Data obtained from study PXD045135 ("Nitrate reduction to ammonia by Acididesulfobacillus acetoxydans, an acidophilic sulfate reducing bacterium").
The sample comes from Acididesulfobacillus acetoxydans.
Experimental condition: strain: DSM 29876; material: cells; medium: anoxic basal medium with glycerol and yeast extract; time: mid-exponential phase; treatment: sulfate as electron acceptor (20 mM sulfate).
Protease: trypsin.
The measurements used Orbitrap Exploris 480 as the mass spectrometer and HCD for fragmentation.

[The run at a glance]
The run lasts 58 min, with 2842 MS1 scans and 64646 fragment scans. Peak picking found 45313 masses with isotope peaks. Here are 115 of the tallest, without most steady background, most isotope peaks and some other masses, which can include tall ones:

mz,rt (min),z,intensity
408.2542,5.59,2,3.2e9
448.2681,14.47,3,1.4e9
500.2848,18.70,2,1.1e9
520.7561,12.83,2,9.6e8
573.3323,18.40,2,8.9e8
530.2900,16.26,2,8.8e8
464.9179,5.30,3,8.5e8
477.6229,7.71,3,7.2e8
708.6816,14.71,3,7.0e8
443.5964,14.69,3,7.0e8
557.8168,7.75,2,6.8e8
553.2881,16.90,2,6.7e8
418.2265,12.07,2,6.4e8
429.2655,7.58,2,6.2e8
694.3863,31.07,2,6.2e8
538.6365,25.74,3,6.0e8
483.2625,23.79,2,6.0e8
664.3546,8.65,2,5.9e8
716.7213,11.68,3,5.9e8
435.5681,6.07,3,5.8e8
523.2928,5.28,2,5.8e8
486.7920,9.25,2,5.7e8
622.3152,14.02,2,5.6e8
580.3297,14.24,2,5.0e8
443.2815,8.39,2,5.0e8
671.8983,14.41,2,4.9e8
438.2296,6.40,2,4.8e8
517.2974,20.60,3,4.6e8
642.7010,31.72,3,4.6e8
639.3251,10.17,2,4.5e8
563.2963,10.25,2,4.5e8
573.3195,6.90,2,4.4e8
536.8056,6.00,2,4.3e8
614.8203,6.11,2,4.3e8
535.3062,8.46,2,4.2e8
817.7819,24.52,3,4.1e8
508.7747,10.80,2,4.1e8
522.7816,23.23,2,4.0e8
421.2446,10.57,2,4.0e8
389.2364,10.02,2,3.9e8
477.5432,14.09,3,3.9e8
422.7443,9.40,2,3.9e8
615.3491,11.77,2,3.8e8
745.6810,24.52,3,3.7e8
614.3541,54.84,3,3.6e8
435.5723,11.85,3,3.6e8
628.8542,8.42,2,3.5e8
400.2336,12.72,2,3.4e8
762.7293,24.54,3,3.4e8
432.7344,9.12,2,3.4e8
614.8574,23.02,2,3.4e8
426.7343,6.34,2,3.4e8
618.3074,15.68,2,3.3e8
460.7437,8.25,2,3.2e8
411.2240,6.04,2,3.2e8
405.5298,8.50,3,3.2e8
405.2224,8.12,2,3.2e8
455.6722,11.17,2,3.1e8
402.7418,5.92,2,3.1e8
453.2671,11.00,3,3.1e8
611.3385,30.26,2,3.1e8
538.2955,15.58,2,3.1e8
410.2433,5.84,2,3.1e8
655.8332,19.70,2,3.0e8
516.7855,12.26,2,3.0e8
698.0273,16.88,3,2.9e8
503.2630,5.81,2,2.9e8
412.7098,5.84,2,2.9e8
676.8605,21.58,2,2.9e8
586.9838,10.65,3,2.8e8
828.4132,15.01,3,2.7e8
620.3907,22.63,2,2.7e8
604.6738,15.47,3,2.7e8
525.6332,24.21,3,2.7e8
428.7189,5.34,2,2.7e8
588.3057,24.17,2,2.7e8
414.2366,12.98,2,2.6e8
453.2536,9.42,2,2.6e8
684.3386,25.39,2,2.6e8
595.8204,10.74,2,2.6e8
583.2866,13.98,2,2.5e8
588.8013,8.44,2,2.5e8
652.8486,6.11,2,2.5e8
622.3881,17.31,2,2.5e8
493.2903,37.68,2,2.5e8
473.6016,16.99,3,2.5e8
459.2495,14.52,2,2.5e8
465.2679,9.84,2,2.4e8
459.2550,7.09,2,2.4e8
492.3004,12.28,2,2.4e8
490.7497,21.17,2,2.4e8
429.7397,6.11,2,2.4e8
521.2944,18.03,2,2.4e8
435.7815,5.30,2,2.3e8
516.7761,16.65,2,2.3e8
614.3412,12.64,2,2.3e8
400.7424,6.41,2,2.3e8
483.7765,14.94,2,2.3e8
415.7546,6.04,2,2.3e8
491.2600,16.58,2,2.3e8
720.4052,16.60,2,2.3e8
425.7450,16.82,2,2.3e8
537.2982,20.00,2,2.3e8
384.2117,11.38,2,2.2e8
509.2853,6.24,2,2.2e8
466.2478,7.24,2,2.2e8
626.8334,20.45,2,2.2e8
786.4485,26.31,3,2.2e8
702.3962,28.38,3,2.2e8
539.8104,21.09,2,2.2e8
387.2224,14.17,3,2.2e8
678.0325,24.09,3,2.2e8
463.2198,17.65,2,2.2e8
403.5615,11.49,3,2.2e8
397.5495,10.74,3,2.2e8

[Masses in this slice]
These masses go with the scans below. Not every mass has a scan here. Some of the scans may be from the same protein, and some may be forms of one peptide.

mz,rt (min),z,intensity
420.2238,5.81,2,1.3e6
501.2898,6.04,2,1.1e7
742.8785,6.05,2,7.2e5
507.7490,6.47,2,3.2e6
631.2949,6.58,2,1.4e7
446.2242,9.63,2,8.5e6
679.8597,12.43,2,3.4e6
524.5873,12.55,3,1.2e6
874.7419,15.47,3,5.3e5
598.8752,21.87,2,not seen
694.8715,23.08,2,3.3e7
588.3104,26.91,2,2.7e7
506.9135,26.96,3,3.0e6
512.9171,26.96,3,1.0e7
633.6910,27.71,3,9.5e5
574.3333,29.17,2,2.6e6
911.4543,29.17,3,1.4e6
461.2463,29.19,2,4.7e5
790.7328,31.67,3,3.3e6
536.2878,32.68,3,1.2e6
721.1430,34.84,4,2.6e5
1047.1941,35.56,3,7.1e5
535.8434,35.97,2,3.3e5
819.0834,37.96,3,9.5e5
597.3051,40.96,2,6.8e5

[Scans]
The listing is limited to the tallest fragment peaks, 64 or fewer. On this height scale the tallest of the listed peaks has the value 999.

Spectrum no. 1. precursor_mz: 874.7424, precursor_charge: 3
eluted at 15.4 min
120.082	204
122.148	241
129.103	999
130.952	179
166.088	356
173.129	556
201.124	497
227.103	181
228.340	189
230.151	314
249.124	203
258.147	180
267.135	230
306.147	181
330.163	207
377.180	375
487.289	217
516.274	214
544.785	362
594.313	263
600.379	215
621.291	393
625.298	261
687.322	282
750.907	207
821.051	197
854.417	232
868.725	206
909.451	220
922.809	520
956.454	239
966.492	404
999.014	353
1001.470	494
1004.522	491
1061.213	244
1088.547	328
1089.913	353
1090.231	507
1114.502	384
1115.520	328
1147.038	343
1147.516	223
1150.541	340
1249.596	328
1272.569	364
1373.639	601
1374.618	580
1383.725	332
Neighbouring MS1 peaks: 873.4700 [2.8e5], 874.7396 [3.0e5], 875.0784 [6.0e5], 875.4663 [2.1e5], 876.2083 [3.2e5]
Ranked matches: {"SLEPERSEESQTPQKM(ox)QPEAGTF": "good, 90%"}
Source protein: Alpha,alpha-trehalose-phosphate synthase [UDP-forming] A (DEACI_1038, A0A8S0Y270)
Annotated peaks:
m/z 166.088: y1
m/z 267.135: y2
m/z 621.291: y6
m/z 1249.596: y11
m/z 625.298: y11²⁺
m/z 1147.038: y20²⁺
m/z 201.124: b2
m/z 330.163: b3
m/z 1272.569: b11
m/z 1373.639: b12
m/z 687.322: b12²⁺
m/z 1001.470: b17²⁺
m/z 1114.502: b19²⁺
m/z 249.124: y2-H2O
m/z 306.147: y3-H2O
m/z 377.180: y4-H2O
m/z 1088.547: y10-CH4SO
m/z 173.129: a2
m/z 868.725: precursor-H2O³⁺
m/z 227.103: int EP
m/z 120.082: imm. F

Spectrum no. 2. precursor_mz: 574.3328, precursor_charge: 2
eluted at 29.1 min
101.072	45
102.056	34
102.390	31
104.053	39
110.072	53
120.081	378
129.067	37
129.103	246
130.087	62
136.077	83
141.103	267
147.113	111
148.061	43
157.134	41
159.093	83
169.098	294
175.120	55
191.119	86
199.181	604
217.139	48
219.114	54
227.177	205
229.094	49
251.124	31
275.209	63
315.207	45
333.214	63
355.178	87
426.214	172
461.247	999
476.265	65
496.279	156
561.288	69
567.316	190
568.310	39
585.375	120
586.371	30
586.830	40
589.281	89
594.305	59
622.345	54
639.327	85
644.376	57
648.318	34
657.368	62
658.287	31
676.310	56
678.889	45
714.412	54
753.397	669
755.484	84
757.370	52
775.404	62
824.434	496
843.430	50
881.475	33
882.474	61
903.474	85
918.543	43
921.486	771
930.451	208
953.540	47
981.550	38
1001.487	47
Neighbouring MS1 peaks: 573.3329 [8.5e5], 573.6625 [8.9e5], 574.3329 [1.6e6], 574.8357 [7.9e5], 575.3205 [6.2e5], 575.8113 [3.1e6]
Ranked matches: {"ILPAWAYSVK": "firm, 99%"}
Source protein: Alpha,alpha-trehalose-phosphate synthase [UDP-forming] A (DEACI_1038, A0A8S0Y270)
Annotated peaks:
m/z 147.113: y1
m/z 333.214: y3
m/z 496.279: y4
m/z 567.316: y5
m/z 753.397: y6
m/z 824.434: y7
m/z 921.486: y8
m/z 461.247: y8²⁺
m/z 227.177: b2
m/z 129.103: y1-H2O
m/z 130.087: y1-NH3
m/z 315.207: y3-H2O
m/z 903.474: y8-H2O
m/z 199.181: a2
m/z 141.103: int PA-CO
m/z 169.098: int PA
m/z 355.178: int PAW
m/z 426.214: int PAWA
m/z 589.281: int PAWAY
m/z 676.310: int PAWAYS
m/z 136.077: imm. Y
m/z 159.093: imm. W
Likely interfering peptide: FASGFYGPFR/2 at m/z 574.78, with y1 175.120, b2 219.114, y4 476.265, y5 639.327, y8 930.451, y9 1001.487

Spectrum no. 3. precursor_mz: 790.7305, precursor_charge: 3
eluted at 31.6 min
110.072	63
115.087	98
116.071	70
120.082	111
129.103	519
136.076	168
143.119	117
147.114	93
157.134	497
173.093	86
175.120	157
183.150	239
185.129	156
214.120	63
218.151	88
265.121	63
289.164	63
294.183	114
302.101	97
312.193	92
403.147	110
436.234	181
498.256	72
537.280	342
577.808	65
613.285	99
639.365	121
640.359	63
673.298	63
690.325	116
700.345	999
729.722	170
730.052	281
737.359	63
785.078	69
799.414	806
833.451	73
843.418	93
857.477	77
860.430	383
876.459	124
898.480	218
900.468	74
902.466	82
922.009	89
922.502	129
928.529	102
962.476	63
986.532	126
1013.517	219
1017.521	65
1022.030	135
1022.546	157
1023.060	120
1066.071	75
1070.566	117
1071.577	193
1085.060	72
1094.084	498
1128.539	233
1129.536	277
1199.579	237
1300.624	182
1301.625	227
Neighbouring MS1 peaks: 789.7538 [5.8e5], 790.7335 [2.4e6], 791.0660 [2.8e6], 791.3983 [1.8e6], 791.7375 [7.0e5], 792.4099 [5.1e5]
Ranked matches: {"GIKFQNGDPLTADDVVYTFNR": "firm, 99%"}
Source protein: Heme-binding protein A (DEACI_0294, A0A8S0W1P5)
Annotated peaks:
m/z 175.120: y1
m/z 289.164: y2
m/z 436.234: y3
m/z 537.280: y4
m/z 700.345: y5
m/z 799.414: y6
m/z 898.480: y7
m/z 1013.517: y8
m/z 1128.539: y9
m/z 1199.579: y10
m/z 1300.624: y11
m/z 860.430: b8
m/z 1070.566: b10
m/z 498.256: y8-H2O²⁺
m/z 143.119: a2
m/z 173.093: int TA
m/z 265.121: int YT
m/z 294.183: int PLT-H2O
m/z 302.101: int ADD
m/z 312.193: int PLT
m/z 403.147: int TADD
m/z 613.285: int PLTADD
m/z 120.082: imm. F
m/z 136.076: imm. Y
m/z 1129.536: y9 M+1
m/z 1301.625: y11 M+1

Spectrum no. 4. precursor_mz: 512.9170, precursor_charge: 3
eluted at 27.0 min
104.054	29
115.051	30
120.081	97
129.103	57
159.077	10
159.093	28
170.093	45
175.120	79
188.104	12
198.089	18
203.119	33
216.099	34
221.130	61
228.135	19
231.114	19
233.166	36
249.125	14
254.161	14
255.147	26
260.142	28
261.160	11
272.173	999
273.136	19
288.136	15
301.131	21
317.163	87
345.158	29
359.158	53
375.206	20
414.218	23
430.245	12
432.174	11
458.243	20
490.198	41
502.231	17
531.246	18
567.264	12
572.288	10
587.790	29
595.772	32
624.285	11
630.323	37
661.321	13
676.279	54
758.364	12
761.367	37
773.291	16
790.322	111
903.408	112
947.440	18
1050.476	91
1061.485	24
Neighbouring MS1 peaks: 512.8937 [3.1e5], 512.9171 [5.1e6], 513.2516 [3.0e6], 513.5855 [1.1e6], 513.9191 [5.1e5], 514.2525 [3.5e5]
Ranked matches: {"GGTFINWMKDDPR": "firm, 99%"}
Source protein: Heme-binding protein A (DEACI_0294, A0A8S0W1P5)
Annotated peaks:
m/z 175.120: y1
m/z 272.173: y2
m/z 502.231: y4
m/z 630.323: y5
m/z 761.367: y6
m/z 947.440: y7
m/z 1061.485: y8
m/z 531.246: y8²⁺
m/z 587.790: y9²⁺
m/z 661.321: y10²⁺
m/z 115.051: b2
m/z 216.099: b3
m/z 254.161: y2-H2O
m/z 255.147: y2-NH3
m/z 198.089: b3-H2O
m/z 345.158: b4-H2O
m/z 458.243: b5-H2O
m/z 572.288: b6-H2O
m/z 758.364: b7-H2O
m/z 567.264: b10-NH3²⁺
m/z 624.285: b11-H2O²⁺
m/z 188.104: a3
m/z 159.077: int GT
m/z 221.130: int TF-CO
m/z 228.135: int IN
m/z 231.114: int TF-H2O
m/z 233.166: int FI-CO
m/z 249.125: int TF
m/z 260.142: int MK
m/z 261.160: int FI
m/z 273.136: int NW-CO
m/z 301.131: int NW
m/z 359.158: int KDD
m/z 375.206: int FIN
m/z 414.218: int INW
m/z 432.174: int NWM
m/z 490.198: int MKDD
m/z 104.054: imm. M
m/z 120.081: imm. F
m/z 159.093: imm. W

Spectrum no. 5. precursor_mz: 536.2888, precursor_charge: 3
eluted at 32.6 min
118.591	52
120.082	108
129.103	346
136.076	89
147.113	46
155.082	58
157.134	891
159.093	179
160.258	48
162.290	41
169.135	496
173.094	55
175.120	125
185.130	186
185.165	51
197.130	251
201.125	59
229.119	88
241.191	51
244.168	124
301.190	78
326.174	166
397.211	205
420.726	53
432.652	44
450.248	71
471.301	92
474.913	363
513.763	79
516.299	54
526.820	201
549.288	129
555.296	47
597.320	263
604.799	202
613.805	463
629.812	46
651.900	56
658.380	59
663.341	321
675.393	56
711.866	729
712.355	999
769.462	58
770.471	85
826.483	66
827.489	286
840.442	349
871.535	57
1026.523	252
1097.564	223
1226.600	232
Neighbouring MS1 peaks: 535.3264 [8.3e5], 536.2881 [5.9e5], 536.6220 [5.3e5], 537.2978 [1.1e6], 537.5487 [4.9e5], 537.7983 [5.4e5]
Ranked matches: {"AIPVEAWKDFQFR": "firm, 99%"}
Source protein: Flagellar Assembly Protein A N-terminal region domain-containing protein (DEACI_0234, A0A8S0WHV0)
Annotated peaks:
m/z 175.120: y1
m/z 450.248: y3
m/z 597.320: y4
m/z 840.442: y6
m/z 420.726: y6²⁺
m/z 1026.523: y7
m/z 513.763: y7²⁺
m/z 1097.564: y8
m/z 549.288: y8²⁺
m/z 1226.600: y9
m/z 613.805: y9²⁺
m/z 663.341: y10²⁺
m/z 711.866: y11²⁺
m/z 474.913: y11³⁺
m/z 185.130: b2
m/z 604.799: y9-H2O²⁺
m/z 157.134: a2
m/z 169.135: int PV-CO
m/z 197.130: int PV
m/z 201.125: int VE-CO
m/z 229.119: int VE
m/z 326.174: int PVE
m/z 397.211: int PVEA
m/z 120.082: imm. F
m/z 159.093: imm. W

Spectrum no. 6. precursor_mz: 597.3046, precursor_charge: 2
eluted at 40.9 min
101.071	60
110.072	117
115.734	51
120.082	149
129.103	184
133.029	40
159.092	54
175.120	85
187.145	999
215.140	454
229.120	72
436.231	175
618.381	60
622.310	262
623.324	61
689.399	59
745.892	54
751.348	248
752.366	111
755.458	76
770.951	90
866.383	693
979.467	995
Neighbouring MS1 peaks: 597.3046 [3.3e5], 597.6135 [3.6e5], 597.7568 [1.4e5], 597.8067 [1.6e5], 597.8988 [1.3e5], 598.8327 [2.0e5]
Ranked matches: {"TLLDEWFGGR": "firm, 99%"}
Source protein: Alpha,alpha-trehalose-phosphate synthase [UDP-forming] A (DEACI_1038, A0A8S0Y270)
Annotated peaks:
m/z 175.120: y1
m/z 436.231: y4
m/z 622.310: y5
m/z 751.348: y6
m/z 866.383: y7
m/z 979.467: y8
m/z 215.140: b2
m/z 187.145: a2
m/z 229.120: int LD
m/z 120.082: imm. F
m/z 159.092: imm. W

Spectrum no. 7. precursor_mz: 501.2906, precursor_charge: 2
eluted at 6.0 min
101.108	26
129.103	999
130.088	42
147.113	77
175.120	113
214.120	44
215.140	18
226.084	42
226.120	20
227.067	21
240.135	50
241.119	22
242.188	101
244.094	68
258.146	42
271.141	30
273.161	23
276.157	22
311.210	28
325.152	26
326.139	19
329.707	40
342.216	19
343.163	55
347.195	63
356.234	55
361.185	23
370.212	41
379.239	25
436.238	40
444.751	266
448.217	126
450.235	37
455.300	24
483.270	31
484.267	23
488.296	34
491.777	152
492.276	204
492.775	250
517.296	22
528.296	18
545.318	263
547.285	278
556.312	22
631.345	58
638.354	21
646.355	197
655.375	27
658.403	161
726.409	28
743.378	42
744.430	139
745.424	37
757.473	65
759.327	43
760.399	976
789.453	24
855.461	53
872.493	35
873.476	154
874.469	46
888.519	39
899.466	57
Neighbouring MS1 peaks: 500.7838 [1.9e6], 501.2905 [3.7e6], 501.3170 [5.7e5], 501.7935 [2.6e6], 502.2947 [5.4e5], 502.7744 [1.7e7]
Ranked matches: {"IKNVVSGER": "good, 90%"}
Source protein: Thioredoxin reductase (DEACI_2540, A0A8S0X5R1)
Annotated peaks:
m/z 175.120: y1
m/z 361.185: y3
m/z 448.217: y4
m/z 547.285: y5
m/z 646.355: y6
m/z 760.399: y7
m/z 444.751: y8²⁺
m/z 242.188: b2
m/z 356.234: b3
m/z 455.300: b4
m/z 743.378: y7-NH3
m/z 436.238: y8-NH3²⁺
m/z 492.775: precursor-NH3²⁺
m/z 214.120: int NV
m/z 342.216: int KNV
m/z 101.108: imm. K
Likely interfering peptide: QDVLGANKR/2 at m/z 500.78, with b2 244.094, b3 343.163, y4 488.296, y5 545.318, y6 658.403, y7 757.473

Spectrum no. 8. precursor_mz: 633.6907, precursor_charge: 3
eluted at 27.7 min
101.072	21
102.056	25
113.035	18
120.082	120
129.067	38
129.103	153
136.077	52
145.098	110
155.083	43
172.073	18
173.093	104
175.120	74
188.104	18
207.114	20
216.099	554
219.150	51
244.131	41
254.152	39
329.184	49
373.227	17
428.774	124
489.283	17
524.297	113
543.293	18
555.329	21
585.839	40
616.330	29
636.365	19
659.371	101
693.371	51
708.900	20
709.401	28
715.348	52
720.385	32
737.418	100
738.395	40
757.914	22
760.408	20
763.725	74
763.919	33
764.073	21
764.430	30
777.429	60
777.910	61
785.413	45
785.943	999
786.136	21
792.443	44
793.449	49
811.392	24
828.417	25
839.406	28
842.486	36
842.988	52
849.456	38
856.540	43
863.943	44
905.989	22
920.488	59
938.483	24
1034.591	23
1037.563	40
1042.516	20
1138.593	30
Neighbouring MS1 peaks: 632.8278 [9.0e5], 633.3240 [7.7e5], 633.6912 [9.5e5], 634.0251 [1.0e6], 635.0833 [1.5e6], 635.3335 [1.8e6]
Ranked matches: {"TNIPGVFAAGDIRTTPLR": "firm, 99%"}
Source protein: Thioredoxin reductase (DEACI_2540, A0A8S0X5R1)
Annotated peaks:
m/z 175.120: y1
m/z 856.540: y7
m/z 428.774: y7²⁺
m/z 585.839: y11²⁺
m/z 659.371: y12²⁺
m/z 708.900: y13²⁺
m/z 737.418: y14²⁺
m/z 785.943: y15²⁺
m/z 524.297: y15³⁺
m/z 842.486: y16²⁺
m/z 216.099: b2
m/z 329.184: b3
m/z 757.914: b15²⁺
m/z 777.429: y15-NH3²⁺
m/z 1138.593: b12-H2O
m/z 188.104: a2
m/z 101.072: int AG-CO
m/z 129.067: int AG
m/z 155.083: int PG
m/z 254.152: int PGV
m/z 543.293: int PGVFAA
m/z 120.082: imm. F
m/z 709.401: y13²⁺ M+1
m/z 842.988: y16²⁺ M+1
Likely interfering peptide: TAATDGYNAIQVGFGEKR/3 at m/z 633.32, with b2 173.093, b3 244.131, y4 489.283, y6 693.371, y7 792.443

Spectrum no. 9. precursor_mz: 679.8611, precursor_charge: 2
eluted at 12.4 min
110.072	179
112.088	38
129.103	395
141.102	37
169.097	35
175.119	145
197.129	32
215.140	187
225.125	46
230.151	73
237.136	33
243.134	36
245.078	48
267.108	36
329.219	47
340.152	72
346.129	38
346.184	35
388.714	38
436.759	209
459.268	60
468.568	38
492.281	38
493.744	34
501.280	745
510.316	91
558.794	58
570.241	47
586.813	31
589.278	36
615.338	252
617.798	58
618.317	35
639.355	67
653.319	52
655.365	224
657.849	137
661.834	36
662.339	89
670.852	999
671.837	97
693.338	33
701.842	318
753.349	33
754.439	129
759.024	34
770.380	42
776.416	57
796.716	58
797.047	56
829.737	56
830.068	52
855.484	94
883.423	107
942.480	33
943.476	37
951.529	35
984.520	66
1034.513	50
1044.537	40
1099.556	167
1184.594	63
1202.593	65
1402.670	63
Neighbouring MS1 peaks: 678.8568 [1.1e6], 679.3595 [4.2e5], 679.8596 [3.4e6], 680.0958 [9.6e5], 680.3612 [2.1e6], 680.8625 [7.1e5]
Ranked matches: {"EIDETVGRINGR": "good, 95%"}
Source protein: Alpha,alpha-trehalose-phosphate synthase [UDP-forming] A (DEACI_1038, A0A8S0Y270)
Annotated peaks:
m/z 175.119: y1
m/z 346.184: y3
m/z 459.268: y4
m/z 436.759: y8²⁺
m/z 501.280: y9²⁺
m/z 558.794: y10²⁺
m/z 615.338: y11²⁺
m/z 243.134: b2
m/z 1184.594: b11
m/z 655.365: y6-NH3
m/z 754.439: y7-NH3
m/z 855.484: y8-NH3
m/z 984.520: y9-NH3
m/z 1099.556: y10-NH3
m/z 225.125: b2-H2O
m/z 340.152: b3-H2O
m/z 570.241: b5-H2O
m/z 883.423: b8-NH3
m/z 215.140: a2
m/z 670.852: precursor-H2O²⁺
m/z 245.078: int DE
m/z 112.088: imm. R-NH3
Likely interfering peptide: TKVLKDHEPEHPAAEEEHEHVVR/4 at m/z 679.84, with b2 230.151, b3 329.219, y4 510.316, y5 639.355, y6 776.416, b8 951.529, y12 1402.670

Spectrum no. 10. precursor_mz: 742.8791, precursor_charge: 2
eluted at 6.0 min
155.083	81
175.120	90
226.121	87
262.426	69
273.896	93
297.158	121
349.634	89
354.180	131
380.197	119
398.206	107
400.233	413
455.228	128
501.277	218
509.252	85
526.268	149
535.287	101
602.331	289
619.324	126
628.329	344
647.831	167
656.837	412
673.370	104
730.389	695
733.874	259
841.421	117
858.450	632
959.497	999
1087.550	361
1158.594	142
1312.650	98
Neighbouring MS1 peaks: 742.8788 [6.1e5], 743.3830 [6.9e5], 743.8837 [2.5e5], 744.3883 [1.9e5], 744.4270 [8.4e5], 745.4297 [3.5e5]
Ranked matches: {"ATGPAQTQGATTPQR": "firm, 99%"}
Source protein: Heme-binding protein A (DEACI_0294, A0A8S0W1P5)
Annotated peaks:
m/z 175.120: y1
m/z 400.233: y3
m/z 501.277: y4
m/z 602.331: y5
m/z 673.370: y6
m/z 730.389: y7
m/z 858.450: y8
m/z 959.497: y9
m/z 1087.550: y10
m/z 1158.594: y11
m/z 628.329: y12²⁺
m/z 656.837: y13²⁺
m/z 398.206: b5
m/z 526.268: b6
m/z 841.421: y8-NH3
m/z 619.324: y12-H2O²⁺
m/z 647.831: y13-H2O²⁺
m/z 155.083: b2-H2O
m/z 380.197: b5-H2O
m/z 733.874: precursor-H2O²⁺
m/z 226.121: int PQ
m/z 297.158: int PAQ
m/z 354.180: int GPAQ

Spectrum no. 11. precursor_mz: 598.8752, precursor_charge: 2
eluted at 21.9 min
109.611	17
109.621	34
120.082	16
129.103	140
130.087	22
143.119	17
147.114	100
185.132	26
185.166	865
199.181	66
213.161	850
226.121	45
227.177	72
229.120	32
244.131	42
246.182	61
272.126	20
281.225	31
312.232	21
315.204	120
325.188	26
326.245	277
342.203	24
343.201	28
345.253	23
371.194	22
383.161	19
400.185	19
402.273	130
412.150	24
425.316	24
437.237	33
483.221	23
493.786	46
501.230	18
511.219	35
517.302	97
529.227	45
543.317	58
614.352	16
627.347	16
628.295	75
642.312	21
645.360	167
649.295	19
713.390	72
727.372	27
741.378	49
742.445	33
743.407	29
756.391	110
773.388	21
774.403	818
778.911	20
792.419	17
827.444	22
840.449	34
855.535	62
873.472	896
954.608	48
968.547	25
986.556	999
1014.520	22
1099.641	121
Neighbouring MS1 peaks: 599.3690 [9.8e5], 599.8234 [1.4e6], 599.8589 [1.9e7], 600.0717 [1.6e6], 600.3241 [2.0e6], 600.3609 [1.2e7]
Ranked matches: unassigned
A peptide near this m/z would explain some peaks: VLLVEQDGVVK/2 at m/z 599.86, with y1 147.114, b2 213.161, y2 246.182, b3 326.245, y3 345.253, y4 402.273, b4 425.316, y6 645.360, y7 774.403, y8 873.472, y9 986.556, y10 1099.641

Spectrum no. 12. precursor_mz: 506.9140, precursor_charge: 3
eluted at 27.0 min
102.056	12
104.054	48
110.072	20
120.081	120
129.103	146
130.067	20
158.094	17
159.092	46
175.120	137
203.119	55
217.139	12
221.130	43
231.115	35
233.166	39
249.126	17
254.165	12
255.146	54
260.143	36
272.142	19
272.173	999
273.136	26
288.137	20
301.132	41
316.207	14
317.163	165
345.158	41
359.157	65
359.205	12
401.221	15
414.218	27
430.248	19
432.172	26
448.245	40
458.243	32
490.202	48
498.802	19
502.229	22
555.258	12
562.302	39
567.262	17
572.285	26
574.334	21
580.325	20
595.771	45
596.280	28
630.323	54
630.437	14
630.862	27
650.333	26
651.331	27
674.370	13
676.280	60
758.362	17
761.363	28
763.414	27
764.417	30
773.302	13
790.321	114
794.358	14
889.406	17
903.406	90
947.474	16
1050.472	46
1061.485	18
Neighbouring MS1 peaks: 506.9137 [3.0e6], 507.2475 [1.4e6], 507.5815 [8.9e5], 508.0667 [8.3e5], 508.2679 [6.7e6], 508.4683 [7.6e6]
Compared with scan 4, this peptide measures about 18.01 Da lighter. Recurring here: scan 4's y1, y2, y4, y5, y6 and y8.
Ranked matches: {"GGT(-h2o)FINWMKDDPR": "fair, 80%"}
Source protein: Heme-binding protein A (DEACI_0294, A0A8S0W1P5), if the peptide is right
Annotated peaks:
m/z 175.120: y1
m/z 272.173: y2
m/z 502.229: y4
m/z 630.323: y5
m/z 761.363: y6
m/z 1061.485: y8
m/z 345.158: b4
m/z 458.243: b5
m/z 572.285: b6
m/z 758.362: b7
m/z 889.406: b8
m/z 158.094: y1-NH3
m/z 254.165: y2-H2O
m/z 255.146: y2-NH3
m/z 555.258: b6-NH3
m/z 317.163: a4
m/z 430.248: a5
m/z 203.119: int T(-h2o)F-CO
m/z 231.115: int T(-h2o)F
m/z 260.143: int MK
m/z 273.136: int NW-CO
m/z 288.137: int GT(-h2o)F
m/z 301.132: int NW
m/z 359.157: int KDD
m/z 401.221: int GT(-h2o)FI
m/z 414.218: int INW
m/z 432.172: int NWM
m/z 490.202: int MKDD
m/z 104.054: imm. M
m/z 120.081: imm. F
m/z 159.092: imm. W

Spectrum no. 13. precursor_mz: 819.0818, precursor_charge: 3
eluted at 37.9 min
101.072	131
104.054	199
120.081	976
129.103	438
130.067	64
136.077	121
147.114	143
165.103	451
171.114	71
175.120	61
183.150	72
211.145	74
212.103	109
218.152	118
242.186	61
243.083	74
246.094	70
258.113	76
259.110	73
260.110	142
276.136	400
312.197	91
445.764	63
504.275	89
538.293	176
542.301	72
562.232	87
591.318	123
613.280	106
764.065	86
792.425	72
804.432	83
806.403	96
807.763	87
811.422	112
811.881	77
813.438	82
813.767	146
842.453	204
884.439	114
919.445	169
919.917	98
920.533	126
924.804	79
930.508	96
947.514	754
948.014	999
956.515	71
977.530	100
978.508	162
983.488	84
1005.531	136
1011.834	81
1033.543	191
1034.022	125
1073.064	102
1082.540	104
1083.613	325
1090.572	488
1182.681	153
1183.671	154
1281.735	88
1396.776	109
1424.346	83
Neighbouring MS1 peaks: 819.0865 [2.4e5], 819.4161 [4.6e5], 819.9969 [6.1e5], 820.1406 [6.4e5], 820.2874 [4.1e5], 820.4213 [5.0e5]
Ranked matches: {"FQNGDPLTADDVVYTFNRLAAK": "firm, 99%"}
Source protein: Heme-binding protein A (DEACI_0294, A0A8S0W1P5)
Annotated peaks:
m/z 147.114: y1
m/z 218.152: y2
m/z 920.533: y8
m/z 1083.613: y9
m/z 542.301: y9²⁺
m/z 1182.681: y10
m/z 1281.735: y11
m/z 1396.776: y12
m/z 842.453: y15²⁺
m/z 947.514: y17²⁺
m/z 1033.543: y19²⁺
m/z 1090.572: y20²⁺
m/z 276.136: b2
m/z 562.232: b5
m/z 129.103: y1-H2O
m/z 259.110: b2-NH3
m/z 183.150: int PL-CO
m/z 211.145: int PL
m/z 312.197: int PLT
m/z 101.072: imm. Q
m/z 120.081: imm. F
m/z 136.077: imm. Y
m/z 948.014: y17²⁺ M+1

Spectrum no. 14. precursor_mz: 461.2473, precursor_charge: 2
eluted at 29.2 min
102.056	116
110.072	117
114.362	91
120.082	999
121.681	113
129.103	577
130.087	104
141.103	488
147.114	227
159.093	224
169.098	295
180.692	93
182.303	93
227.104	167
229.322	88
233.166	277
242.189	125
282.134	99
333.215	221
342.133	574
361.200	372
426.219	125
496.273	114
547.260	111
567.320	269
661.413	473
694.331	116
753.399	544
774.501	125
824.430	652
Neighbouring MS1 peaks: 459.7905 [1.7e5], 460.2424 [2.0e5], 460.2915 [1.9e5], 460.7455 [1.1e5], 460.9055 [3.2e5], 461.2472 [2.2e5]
Relative to scan 2, this peptide measures about 226.17 Da lighter. The two peak together, so the shorter may have broken off the longer in the ion source. Shared peaks include that scan's y1, y3, y4, y5, y6 and y7.
Ranked matches: {"PAWAYSVK": "firm, 99%"}
Source protein: Alpha,alpha-trehalose-phosphate synthase [UDP-forming] A (DEACI_1038, A0A8S0Y270)
Annotated peaks:
m/z 147.114: y1
m/z 333.215: y3
m/z 496.273: y4
m/z 567.320: y5
m/z 753.399: y6
m/z 824.430: y7
m/z 169.098: b2
m/z 426.219: b4
m/z 129.103: y1-H2O
m/z 130.087: y1-NH3
m/z 141.103: a2
m/z 159.093: imm. W

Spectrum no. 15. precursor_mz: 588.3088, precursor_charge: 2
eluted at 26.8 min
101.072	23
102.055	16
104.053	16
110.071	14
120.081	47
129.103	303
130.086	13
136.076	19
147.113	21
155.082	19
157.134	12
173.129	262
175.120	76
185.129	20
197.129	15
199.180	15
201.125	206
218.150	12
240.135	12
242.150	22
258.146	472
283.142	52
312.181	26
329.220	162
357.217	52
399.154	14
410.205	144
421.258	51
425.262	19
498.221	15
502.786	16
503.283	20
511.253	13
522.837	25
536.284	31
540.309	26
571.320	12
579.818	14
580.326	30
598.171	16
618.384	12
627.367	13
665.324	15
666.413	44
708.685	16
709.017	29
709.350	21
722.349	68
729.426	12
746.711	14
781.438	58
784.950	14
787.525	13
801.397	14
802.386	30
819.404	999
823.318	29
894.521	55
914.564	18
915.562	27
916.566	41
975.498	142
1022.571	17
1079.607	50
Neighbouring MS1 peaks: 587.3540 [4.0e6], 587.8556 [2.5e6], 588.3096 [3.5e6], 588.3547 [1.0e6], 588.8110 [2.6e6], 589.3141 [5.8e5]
Ranked matches: {"SLGVPGEDVFR": "firm, 99%"}
Source protein: Thioredoxin reductase (DEACI_2540, A0A8S0X5R1)
Annotated peaks:
m/z 175.120: y1
m/z 421.258: y3
m/z 536.284: y4
m/z 665.324: y5
m/z 722.349: y6
m/z 819.404: y7
m/z 410.205: y7²⁺
m/z 975.498: y9
m/z 201.125: b2
m/z 258.146: b3
m/z 357.217: b4
m/z 801.397: y7-H2O
m/z 240.135: b3-H2O
m/z 173.129: a2
m/z 329.220: a4
m/z 155.082: int PG
m/z 197.129: int VP
m/z 399.154: int PGED
m/z 498.221: int PGEDV
m/z 102.055: imm. E
m/z 120.081: imm. F

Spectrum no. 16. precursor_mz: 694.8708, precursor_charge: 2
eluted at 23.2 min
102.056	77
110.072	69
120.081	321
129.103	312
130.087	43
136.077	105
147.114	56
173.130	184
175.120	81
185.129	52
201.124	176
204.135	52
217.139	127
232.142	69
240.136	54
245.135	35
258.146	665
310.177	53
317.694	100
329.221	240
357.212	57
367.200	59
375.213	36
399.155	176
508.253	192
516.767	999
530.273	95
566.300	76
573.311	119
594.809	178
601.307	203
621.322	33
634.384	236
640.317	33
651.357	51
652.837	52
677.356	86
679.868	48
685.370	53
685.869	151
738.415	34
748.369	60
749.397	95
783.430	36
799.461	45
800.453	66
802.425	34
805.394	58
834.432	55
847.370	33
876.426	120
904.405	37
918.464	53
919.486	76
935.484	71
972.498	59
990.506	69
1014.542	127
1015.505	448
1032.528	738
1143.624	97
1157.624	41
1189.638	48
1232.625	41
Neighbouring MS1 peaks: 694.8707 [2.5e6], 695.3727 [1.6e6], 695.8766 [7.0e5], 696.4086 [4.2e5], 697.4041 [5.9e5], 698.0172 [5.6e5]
Compared with scan 15, this peptide measures about 213.12 Da heavier. Recurring here: that scan's b2, b3, b4 and y1. Shifted by that mass, divided by the ion's charge: that scan's y3 to 634.384 (y5 here), y4 to 749.397 (y6 here), y6 to 935.484 (y8 here), y7 to 1032.528 (y9 here), y7²⁺ to 516.767 (y9²⁺ here).
Ranked matches: {"SLGVPGEDVFRGR": "firm, 99%"}
Source protein: Thioredoxin reductase (DEACI_2540, A0A8S0X5R1)
Annotated peaks:
m/z 175.120: y1
m/z 232.142: y2
m/z 634.384: y5
m/z 749.397: y6
m/z 375.213: y6²⁺
m/z 935.484: y8
m/z 1032.528: y9
m/z 516.767: y9²⁺
m/z 566.300: y10²⁺
m/z 594.809: y11²⁺
m/z 651.357: y12²⁺
m/z 201.124: b2
m/z 258.146: b3
m/z 357.212: b4
m/z 1157.624: b11
m/z 918.464: y8-NH3
m/z 1015.505: y9-NH3
m/z 508.253: y9-NH3²⁺
m/z 240.136: b3-H2O
m/z 173.130: a2
m/z 329.221: a4
m/z 685.869: precursor-H2O²⁺
m/z 399.155: int PGED
m/z 102.056: imm. E
m/z 120.081: imm. F
Likely interfering peptide: SRATNAFGENYMETHNDVLEKYGK/4 at m/z 694.33, with y1 147.114, y2 204.135, y3 367.200, b5 530.273, b6 601.307, b8 805.394

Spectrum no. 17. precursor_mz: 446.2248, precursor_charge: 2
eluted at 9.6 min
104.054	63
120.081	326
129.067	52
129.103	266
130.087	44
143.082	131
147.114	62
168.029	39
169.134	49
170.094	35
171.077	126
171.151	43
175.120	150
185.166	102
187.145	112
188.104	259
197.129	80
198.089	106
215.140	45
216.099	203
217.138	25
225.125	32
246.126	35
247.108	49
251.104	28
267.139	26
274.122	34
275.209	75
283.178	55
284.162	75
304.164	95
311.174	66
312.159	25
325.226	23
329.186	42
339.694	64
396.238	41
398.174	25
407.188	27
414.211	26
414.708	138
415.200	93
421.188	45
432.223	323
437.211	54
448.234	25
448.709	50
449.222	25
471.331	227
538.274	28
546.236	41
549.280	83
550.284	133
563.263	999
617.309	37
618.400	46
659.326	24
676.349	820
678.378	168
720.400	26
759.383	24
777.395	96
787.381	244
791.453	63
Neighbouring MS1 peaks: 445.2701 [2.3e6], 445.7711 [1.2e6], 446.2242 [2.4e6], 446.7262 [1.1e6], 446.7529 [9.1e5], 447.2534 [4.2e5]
Ranked matches: {"NTLMQER": "firm, 99%"}
Source protein: Alpha,alpha-trehalose-phosphate synthase [UDP-forming] A (DEACI_1038, A0A8S0Y270)
Annotated peaks:
m/z 175.120: y1
m/z 304.164: y2
m/z 432.223: y3
m/z 563.263: y4
m/z 676.349: y5
m/z 777.395: y6
m/z 216.099: b2
m/z 329.186: b3
m/z 414.211: y3-H2O
m/z 415.200: y3-NH3
m/z 546.236: y4-NH3
m/z 659.326: y5-NH3
m/z 759.383: y6-H2O
m/z 198.089: b2-H2O
m/z 311.174: b3-H2O
m/z 312.159: b3-NH3
m/z 188.104: a2
m/z 187.145: int TL-CO
m/z 197.129: int TL-H2O
m/z 215.140: int TL
m/z 104.054: imm. M

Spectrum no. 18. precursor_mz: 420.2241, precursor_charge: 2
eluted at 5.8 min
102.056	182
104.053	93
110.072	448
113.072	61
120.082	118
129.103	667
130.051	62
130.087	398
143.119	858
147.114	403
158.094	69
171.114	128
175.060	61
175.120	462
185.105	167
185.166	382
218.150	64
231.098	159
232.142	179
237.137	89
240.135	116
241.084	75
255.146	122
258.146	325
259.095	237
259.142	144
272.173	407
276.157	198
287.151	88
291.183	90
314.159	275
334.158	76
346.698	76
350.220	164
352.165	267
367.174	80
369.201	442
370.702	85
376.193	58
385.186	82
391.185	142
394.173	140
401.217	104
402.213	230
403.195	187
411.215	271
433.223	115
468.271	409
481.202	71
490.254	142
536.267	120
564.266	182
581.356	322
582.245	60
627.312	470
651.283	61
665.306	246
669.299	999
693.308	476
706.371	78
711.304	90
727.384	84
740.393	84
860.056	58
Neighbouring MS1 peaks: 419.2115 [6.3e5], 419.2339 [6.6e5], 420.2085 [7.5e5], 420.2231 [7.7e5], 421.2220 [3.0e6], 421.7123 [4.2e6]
Ranked matches: {"EEIVHGR": "firm, 99%"}
Source protein: Flagellar Assembly Protein A N-terminal region domain-containing protein (DEACI_0234, A0A8S0WHV0)
Annotated peaks:
m/z 175.120: y1
m/z 232.142: y2
m/z 369.201: y3
m/z 468.271: y4
m/z 581.356: y5
m/z 291.183: y5²⁺
m/z 259.095: b2
m/z 158.094: y1-NH3
m/z 346.698: y6-H2O²⁺
m/z 241.084: b2-H2O
m/z 102.056: a1
m/z 231.098: a2
m/z 411.215: precursor-H2O²⁺
m/z 350.220: int IVH
m/z 110.072: imm. H

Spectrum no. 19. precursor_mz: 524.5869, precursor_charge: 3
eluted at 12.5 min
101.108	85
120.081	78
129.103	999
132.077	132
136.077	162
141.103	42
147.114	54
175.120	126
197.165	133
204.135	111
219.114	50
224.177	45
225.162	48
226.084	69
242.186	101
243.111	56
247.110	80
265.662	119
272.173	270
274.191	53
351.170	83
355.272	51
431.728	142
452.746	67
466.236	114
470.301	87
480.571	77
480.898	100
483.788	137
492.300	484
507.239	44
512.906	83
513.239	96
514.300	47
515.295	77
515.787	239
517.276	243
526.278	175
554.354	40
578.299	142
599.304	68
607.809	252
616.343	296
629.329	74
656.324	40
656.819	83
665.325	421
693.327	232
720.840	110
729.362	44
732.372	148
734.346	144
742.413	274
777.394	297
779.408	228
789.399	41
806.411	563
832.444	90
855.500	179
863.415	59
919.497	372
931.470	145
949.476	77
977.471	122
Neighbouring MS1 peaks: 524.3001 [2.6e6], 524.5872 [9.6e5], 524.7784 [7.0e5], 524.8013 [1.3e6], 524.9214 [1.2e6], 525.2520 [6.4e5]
Ranked matches: {"NQDYFMKDAAGRR": "firm, 99%"}
Source protein: Heme-binding protein A (DEACI_0294, A0A8S0W1P5)
Annotated peaks:
m/z 175.120: y1
m/z 265.662: y5²⁺
m/z 452.746: y8²⁺
m/z 526.278: y9²⁺
m/z 607.809: y10²⁺
m/z 665.325: y11²⁺
m/z 729.362: y12²⁺
m/z 243.111: b2
m/z 517.276: y9-H2O²⁺
m/z 599.304: y10-NH3²⁺
m/z 656.324: y11-H2O²⁺
m/z 656.819: y11-NH3²⁺
m/z 720.840: y12-NH3²⁺
m/z 226.084: b2-NH3
m/z 101.108: imm. K
m/z 120.081: imm. F
m/z 136.077: imm. Y
Likely interfering peptide: KLIDNLM(ox)GK/2 at m/z 524.30, with y1 147.114, y2 204.135, b2 242.186, y3 351.170, b3 355.272, b4 470.301, y5 578.299, y6 693.327, y7 806.411, y8 919.497

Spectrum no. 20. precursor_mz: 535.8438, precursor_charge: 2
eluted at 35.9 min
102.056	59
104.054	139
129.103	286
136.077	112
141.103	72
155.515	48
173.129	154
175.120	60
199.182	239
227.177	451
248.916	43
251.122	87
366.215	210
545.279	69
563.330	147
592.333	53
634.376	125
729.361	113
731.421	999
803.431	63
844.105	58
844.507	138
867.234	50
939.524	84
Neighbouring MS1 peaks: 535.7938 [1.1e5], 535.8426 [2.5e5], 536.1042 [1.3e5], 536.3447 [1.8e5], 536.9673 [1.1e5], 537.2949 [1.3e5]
Ranked matches: {"ILIPAFALGR": "firm, 99%"}
Source protein: Integrator complex subunit 11 (DEACI_2884, A0A8S0XZ37)
Annotated peaks:
m/z 175.120: y1
m/z 563.330: y5
m/z 634.376: y6
m/z 731.421: y7
m/z 366.215: y7²⁺
m/z 844.507: y8
m/z 227.177: b2
m/z 199.182: a2

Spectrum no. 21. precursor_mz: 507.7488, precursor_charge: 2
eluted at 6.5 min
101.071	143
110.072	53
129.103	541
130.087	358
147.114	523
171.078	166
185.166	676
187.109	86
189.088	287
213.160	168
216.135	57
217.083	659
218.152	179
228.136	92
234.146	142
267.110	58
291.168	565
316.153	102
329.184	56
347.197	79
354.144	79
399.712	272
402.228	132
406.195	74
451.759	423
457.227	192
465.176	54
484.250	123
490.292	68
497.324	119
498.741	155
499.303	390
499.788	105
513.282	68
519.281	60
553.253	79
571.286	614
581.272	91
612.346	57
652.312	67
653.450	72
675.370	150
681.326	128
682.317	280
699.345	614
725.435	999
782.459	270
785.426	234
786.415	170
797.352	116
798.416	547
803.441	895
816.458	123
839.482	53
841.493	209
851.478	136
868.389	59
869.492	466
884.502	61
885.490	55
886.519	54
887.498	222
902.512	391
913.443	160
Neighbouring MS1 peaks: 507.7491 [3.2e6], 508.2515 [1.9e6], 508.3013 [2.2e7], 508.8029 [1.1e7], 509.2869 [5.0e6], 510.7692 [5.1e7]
Ranked matches: {"TDVQSHEAK": "firm, 99%"}
Source protein: Thioredoxin reductase (DEACI_2540, A0A8S0X5R1)
Annotated peaks:
m/z 147.114: y1
m/z 218.152: y2
m/z 347.197: y3
m/z 484.250: y4
m/z 571.286: y5
m/z 699.345: y6
m/z 798.416: y7
m/z 399.712: y7²⁺
m/z 913.443: y8
m/z 457.227: y8²⁺
m/z 217.083: b2
m/z 316.153: b3
m/z 797.352: b7
m/z 868.389: b8
m/z 129.103: y1-H2O
m/z 130.087: y1-NH3
m/z 329.184: y3-H2O
m/z 682.317: y6-NH3
m/z 189.088: a2
m/z 498.741: precursor-H2O²⁺
m/z 354.144: int SHE
m/z 101.071: imm. Q
m/z 110.072: imm. H

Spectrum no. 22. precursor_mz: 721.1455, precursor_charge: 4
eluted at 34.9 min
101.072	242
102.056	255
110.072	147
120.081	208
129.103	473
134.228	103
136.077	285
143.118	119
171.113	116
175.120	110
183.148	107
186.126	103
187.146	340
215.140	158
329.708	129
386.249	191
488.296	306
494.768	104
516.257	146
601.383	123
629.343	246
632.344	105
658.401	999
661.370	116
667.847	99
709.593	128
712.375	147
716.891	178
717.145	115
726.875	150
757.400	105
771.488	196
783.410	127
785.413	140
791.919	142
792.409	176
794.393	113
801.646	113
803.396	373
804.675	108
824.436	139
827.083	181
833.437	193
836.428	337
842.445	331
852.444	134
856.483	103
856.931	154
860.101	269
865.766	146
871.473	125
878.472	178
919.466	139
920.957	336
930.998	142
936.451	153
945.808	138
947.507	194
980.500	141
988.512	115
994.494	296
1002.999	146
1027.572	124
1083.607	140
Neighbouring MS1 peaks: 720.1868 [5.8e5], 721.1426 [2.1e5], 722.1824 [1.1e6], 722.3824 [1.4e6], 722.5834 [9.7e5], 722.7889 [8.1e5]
Compared with scan 13, this peptide measures about 426.33 Da heavier. Shared peaks include scan 13's y9, y15²⁺ and y17²⁺.
Ranked matches: {"KGIKFQNGDPLTADDVVYTFNRLAAK": "tentative, 60%"}
Source protein: Heme-binding protein A (DEACI_0294, A0A8S0W1P5), if the peptide is right
Annotated peaks:
m/z 1083.607: y9
m/z 791.919: y14²⁺
m/z 842.445: y15²⁺
m/z 947.507: y17²⁺
m/z 186.126: b2
m/z 988.512: b9
m/z 494.768: b9²⁺
m/z 129.103: y1-H2O
m/z 783.410: y14-NH3²⁺
m/z 833.437: y15-H2O²⁺
m/z 856.483: b8-NH3
m/z 792.409: b15-NH3²⁺
m/z 716.891: precursor-NH3⁴⁺
m/z 101.072: imm. Q
m/z 120.081: imm. F
m/z 136.077: imm. Y
m/z 717.145: precursor-NH3⁴⁺ M+1

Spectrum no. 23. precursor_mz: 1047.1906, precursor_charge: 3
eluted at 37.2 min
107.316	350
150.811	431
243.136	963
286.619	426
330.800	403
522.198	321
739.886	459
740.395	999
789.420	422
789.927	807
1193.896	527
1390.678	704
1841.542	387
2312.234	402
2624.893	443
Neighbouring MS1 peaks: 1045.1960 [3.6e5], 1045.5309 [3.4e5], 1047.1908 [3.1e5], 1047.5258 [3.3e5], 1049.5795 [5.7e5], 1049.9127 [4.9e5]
Ranked matches: unassigned

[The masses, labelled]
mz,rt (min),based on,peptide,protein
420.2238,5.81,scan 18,EEIVHGR,Flagellar Assembly Protein A N-terminal region domain-containing protein (A0A8S0WHV0)
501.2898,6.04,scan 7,IKNVVSGER,Thioredoxin reductase (A0A8S0X5R1)
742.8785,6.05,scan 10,ATGPAQTQGATTPQR,Heme-binding protein A (A0A8S0W1P5)
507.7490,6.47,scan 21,TDVQSHEAK,Thioredoxin reductase (A0A8S0X5R1)
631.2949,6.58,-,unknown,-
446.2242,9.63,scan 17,NTLMQER,"Alpha,alpha-trehalose-phosphate synthase [UDP-forming] A (A0A8S0Y270)"
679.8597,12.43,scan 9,EIDETVGRINGR,"Alpha,alpha-trehalose-phosphate synthase [UDP-forming] A (A0A8S0Y270)"
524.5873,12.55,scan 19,NQDYFMKDAAGRR,Heme-binding protein A (A0A8S0W1P5)
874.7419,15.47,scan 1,SLEPERSEESQTPQKM(ox)QPEAGTF,"Alpha,alpha-trehalose-phosphate synthase [UDP-forming] A (A0A8S0Y270)"
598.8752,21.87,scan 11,unknown,-
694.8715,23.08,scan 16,SLGVPGEDVFRGR,Thioredoxin reductase (A0A8S0X5R1)
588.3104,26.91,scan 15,SLGVPGEDVFR,Thioredoxin reductase (A0A8S0X5R1)
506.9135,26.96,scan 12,GGT(-h2o)FINWMKDDPR (uncertain),"Heme-binding protein A (A0A8S0W1P5), if the peptide is right"
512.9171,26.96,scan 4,GGTFINWMKDDPR,Heme-binding protein A (A0A8S0W1P5)
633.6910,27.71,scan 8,TNIPGVFAAGDIRTTPLR,Thioredoxin reductase (A0A8S0X5R1)
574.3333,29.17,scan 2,ILPAWAYSVK,"Alpha,alpha-trehalose-phosphate synthase [UDP-forming] A (A0A8S0Y270)"
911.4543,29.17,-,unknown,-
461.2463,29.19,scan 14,PAWAYSVK,"Alpha,alpha-trehalose-phosphate synthase [UDP-forming] A (A0A8S0Y270)"
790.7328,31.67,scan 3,GIKFQNGDPLTADDVVYTFNR,Heme-binding protein A (A0A8S0W1P5)
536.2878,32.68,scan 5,AIPVEAWKDFQFR,Flagellar Assembly Protein A N-terminal region domain-containing protein (A0A8S0WHV0)
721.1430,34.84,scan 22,KGIKFQNGDPLTADDVVYTFNRLAAK (uncertain),"Heme-binding protein A (A0A8S0W1P5), if the peptide is right"
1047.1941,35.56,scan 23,unknown,-
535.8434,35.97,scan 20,ILIPAFALGR,Integrator complex subunit 11 (A0A8S0XZ37)
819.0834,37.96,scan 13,FQNGDPLTADDVVYTFNRLAAK,Heme-binding protein A (A0A8S0W1P5)
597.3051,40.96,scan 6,TLLDEWFGGR,"Alpha,alpha-trehalose-phosphate synthase [UDP-forming] A (A0A8S0Y270)"

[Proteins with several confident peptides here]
- Scans 1, 2, 6, 9, 14 and 17: 6 peptides of Alpha,alpha-trehalose-phosphate synthase [UDP-forming] A (DEACI_1038, A0A8S0Y270). These scans cover residues 331-342, 445-451, 563-572, 710-719 and 743-765 of its 765 residues.
- Scans 3, 4, 10, 13 and 19: 5 peptides of Heme-binding protein A (DEACI_0294, A0A8S0W1P5). These scans cover residues 46-73, 131-155 and 256-268 of its 574 residues. Scans 12 and 22 may belong here too.
- Scans 5 and 18: 2 peptides of Flagellar Assembly Protein A N-terminal region domain-containing protein (DEACI_0234, A0A8S0WHV0). These scans cover residues 3-9 and 308-320 of its 687 residues.
- Scans 7, 8, 15, 16 and 21: 5 peptides of Thioredoxin reductase (DEACI_2540, A0A8S0X5R1). These scans cover residues 94-102, 114-126, 214-222 and 263-280 of its 304 residues.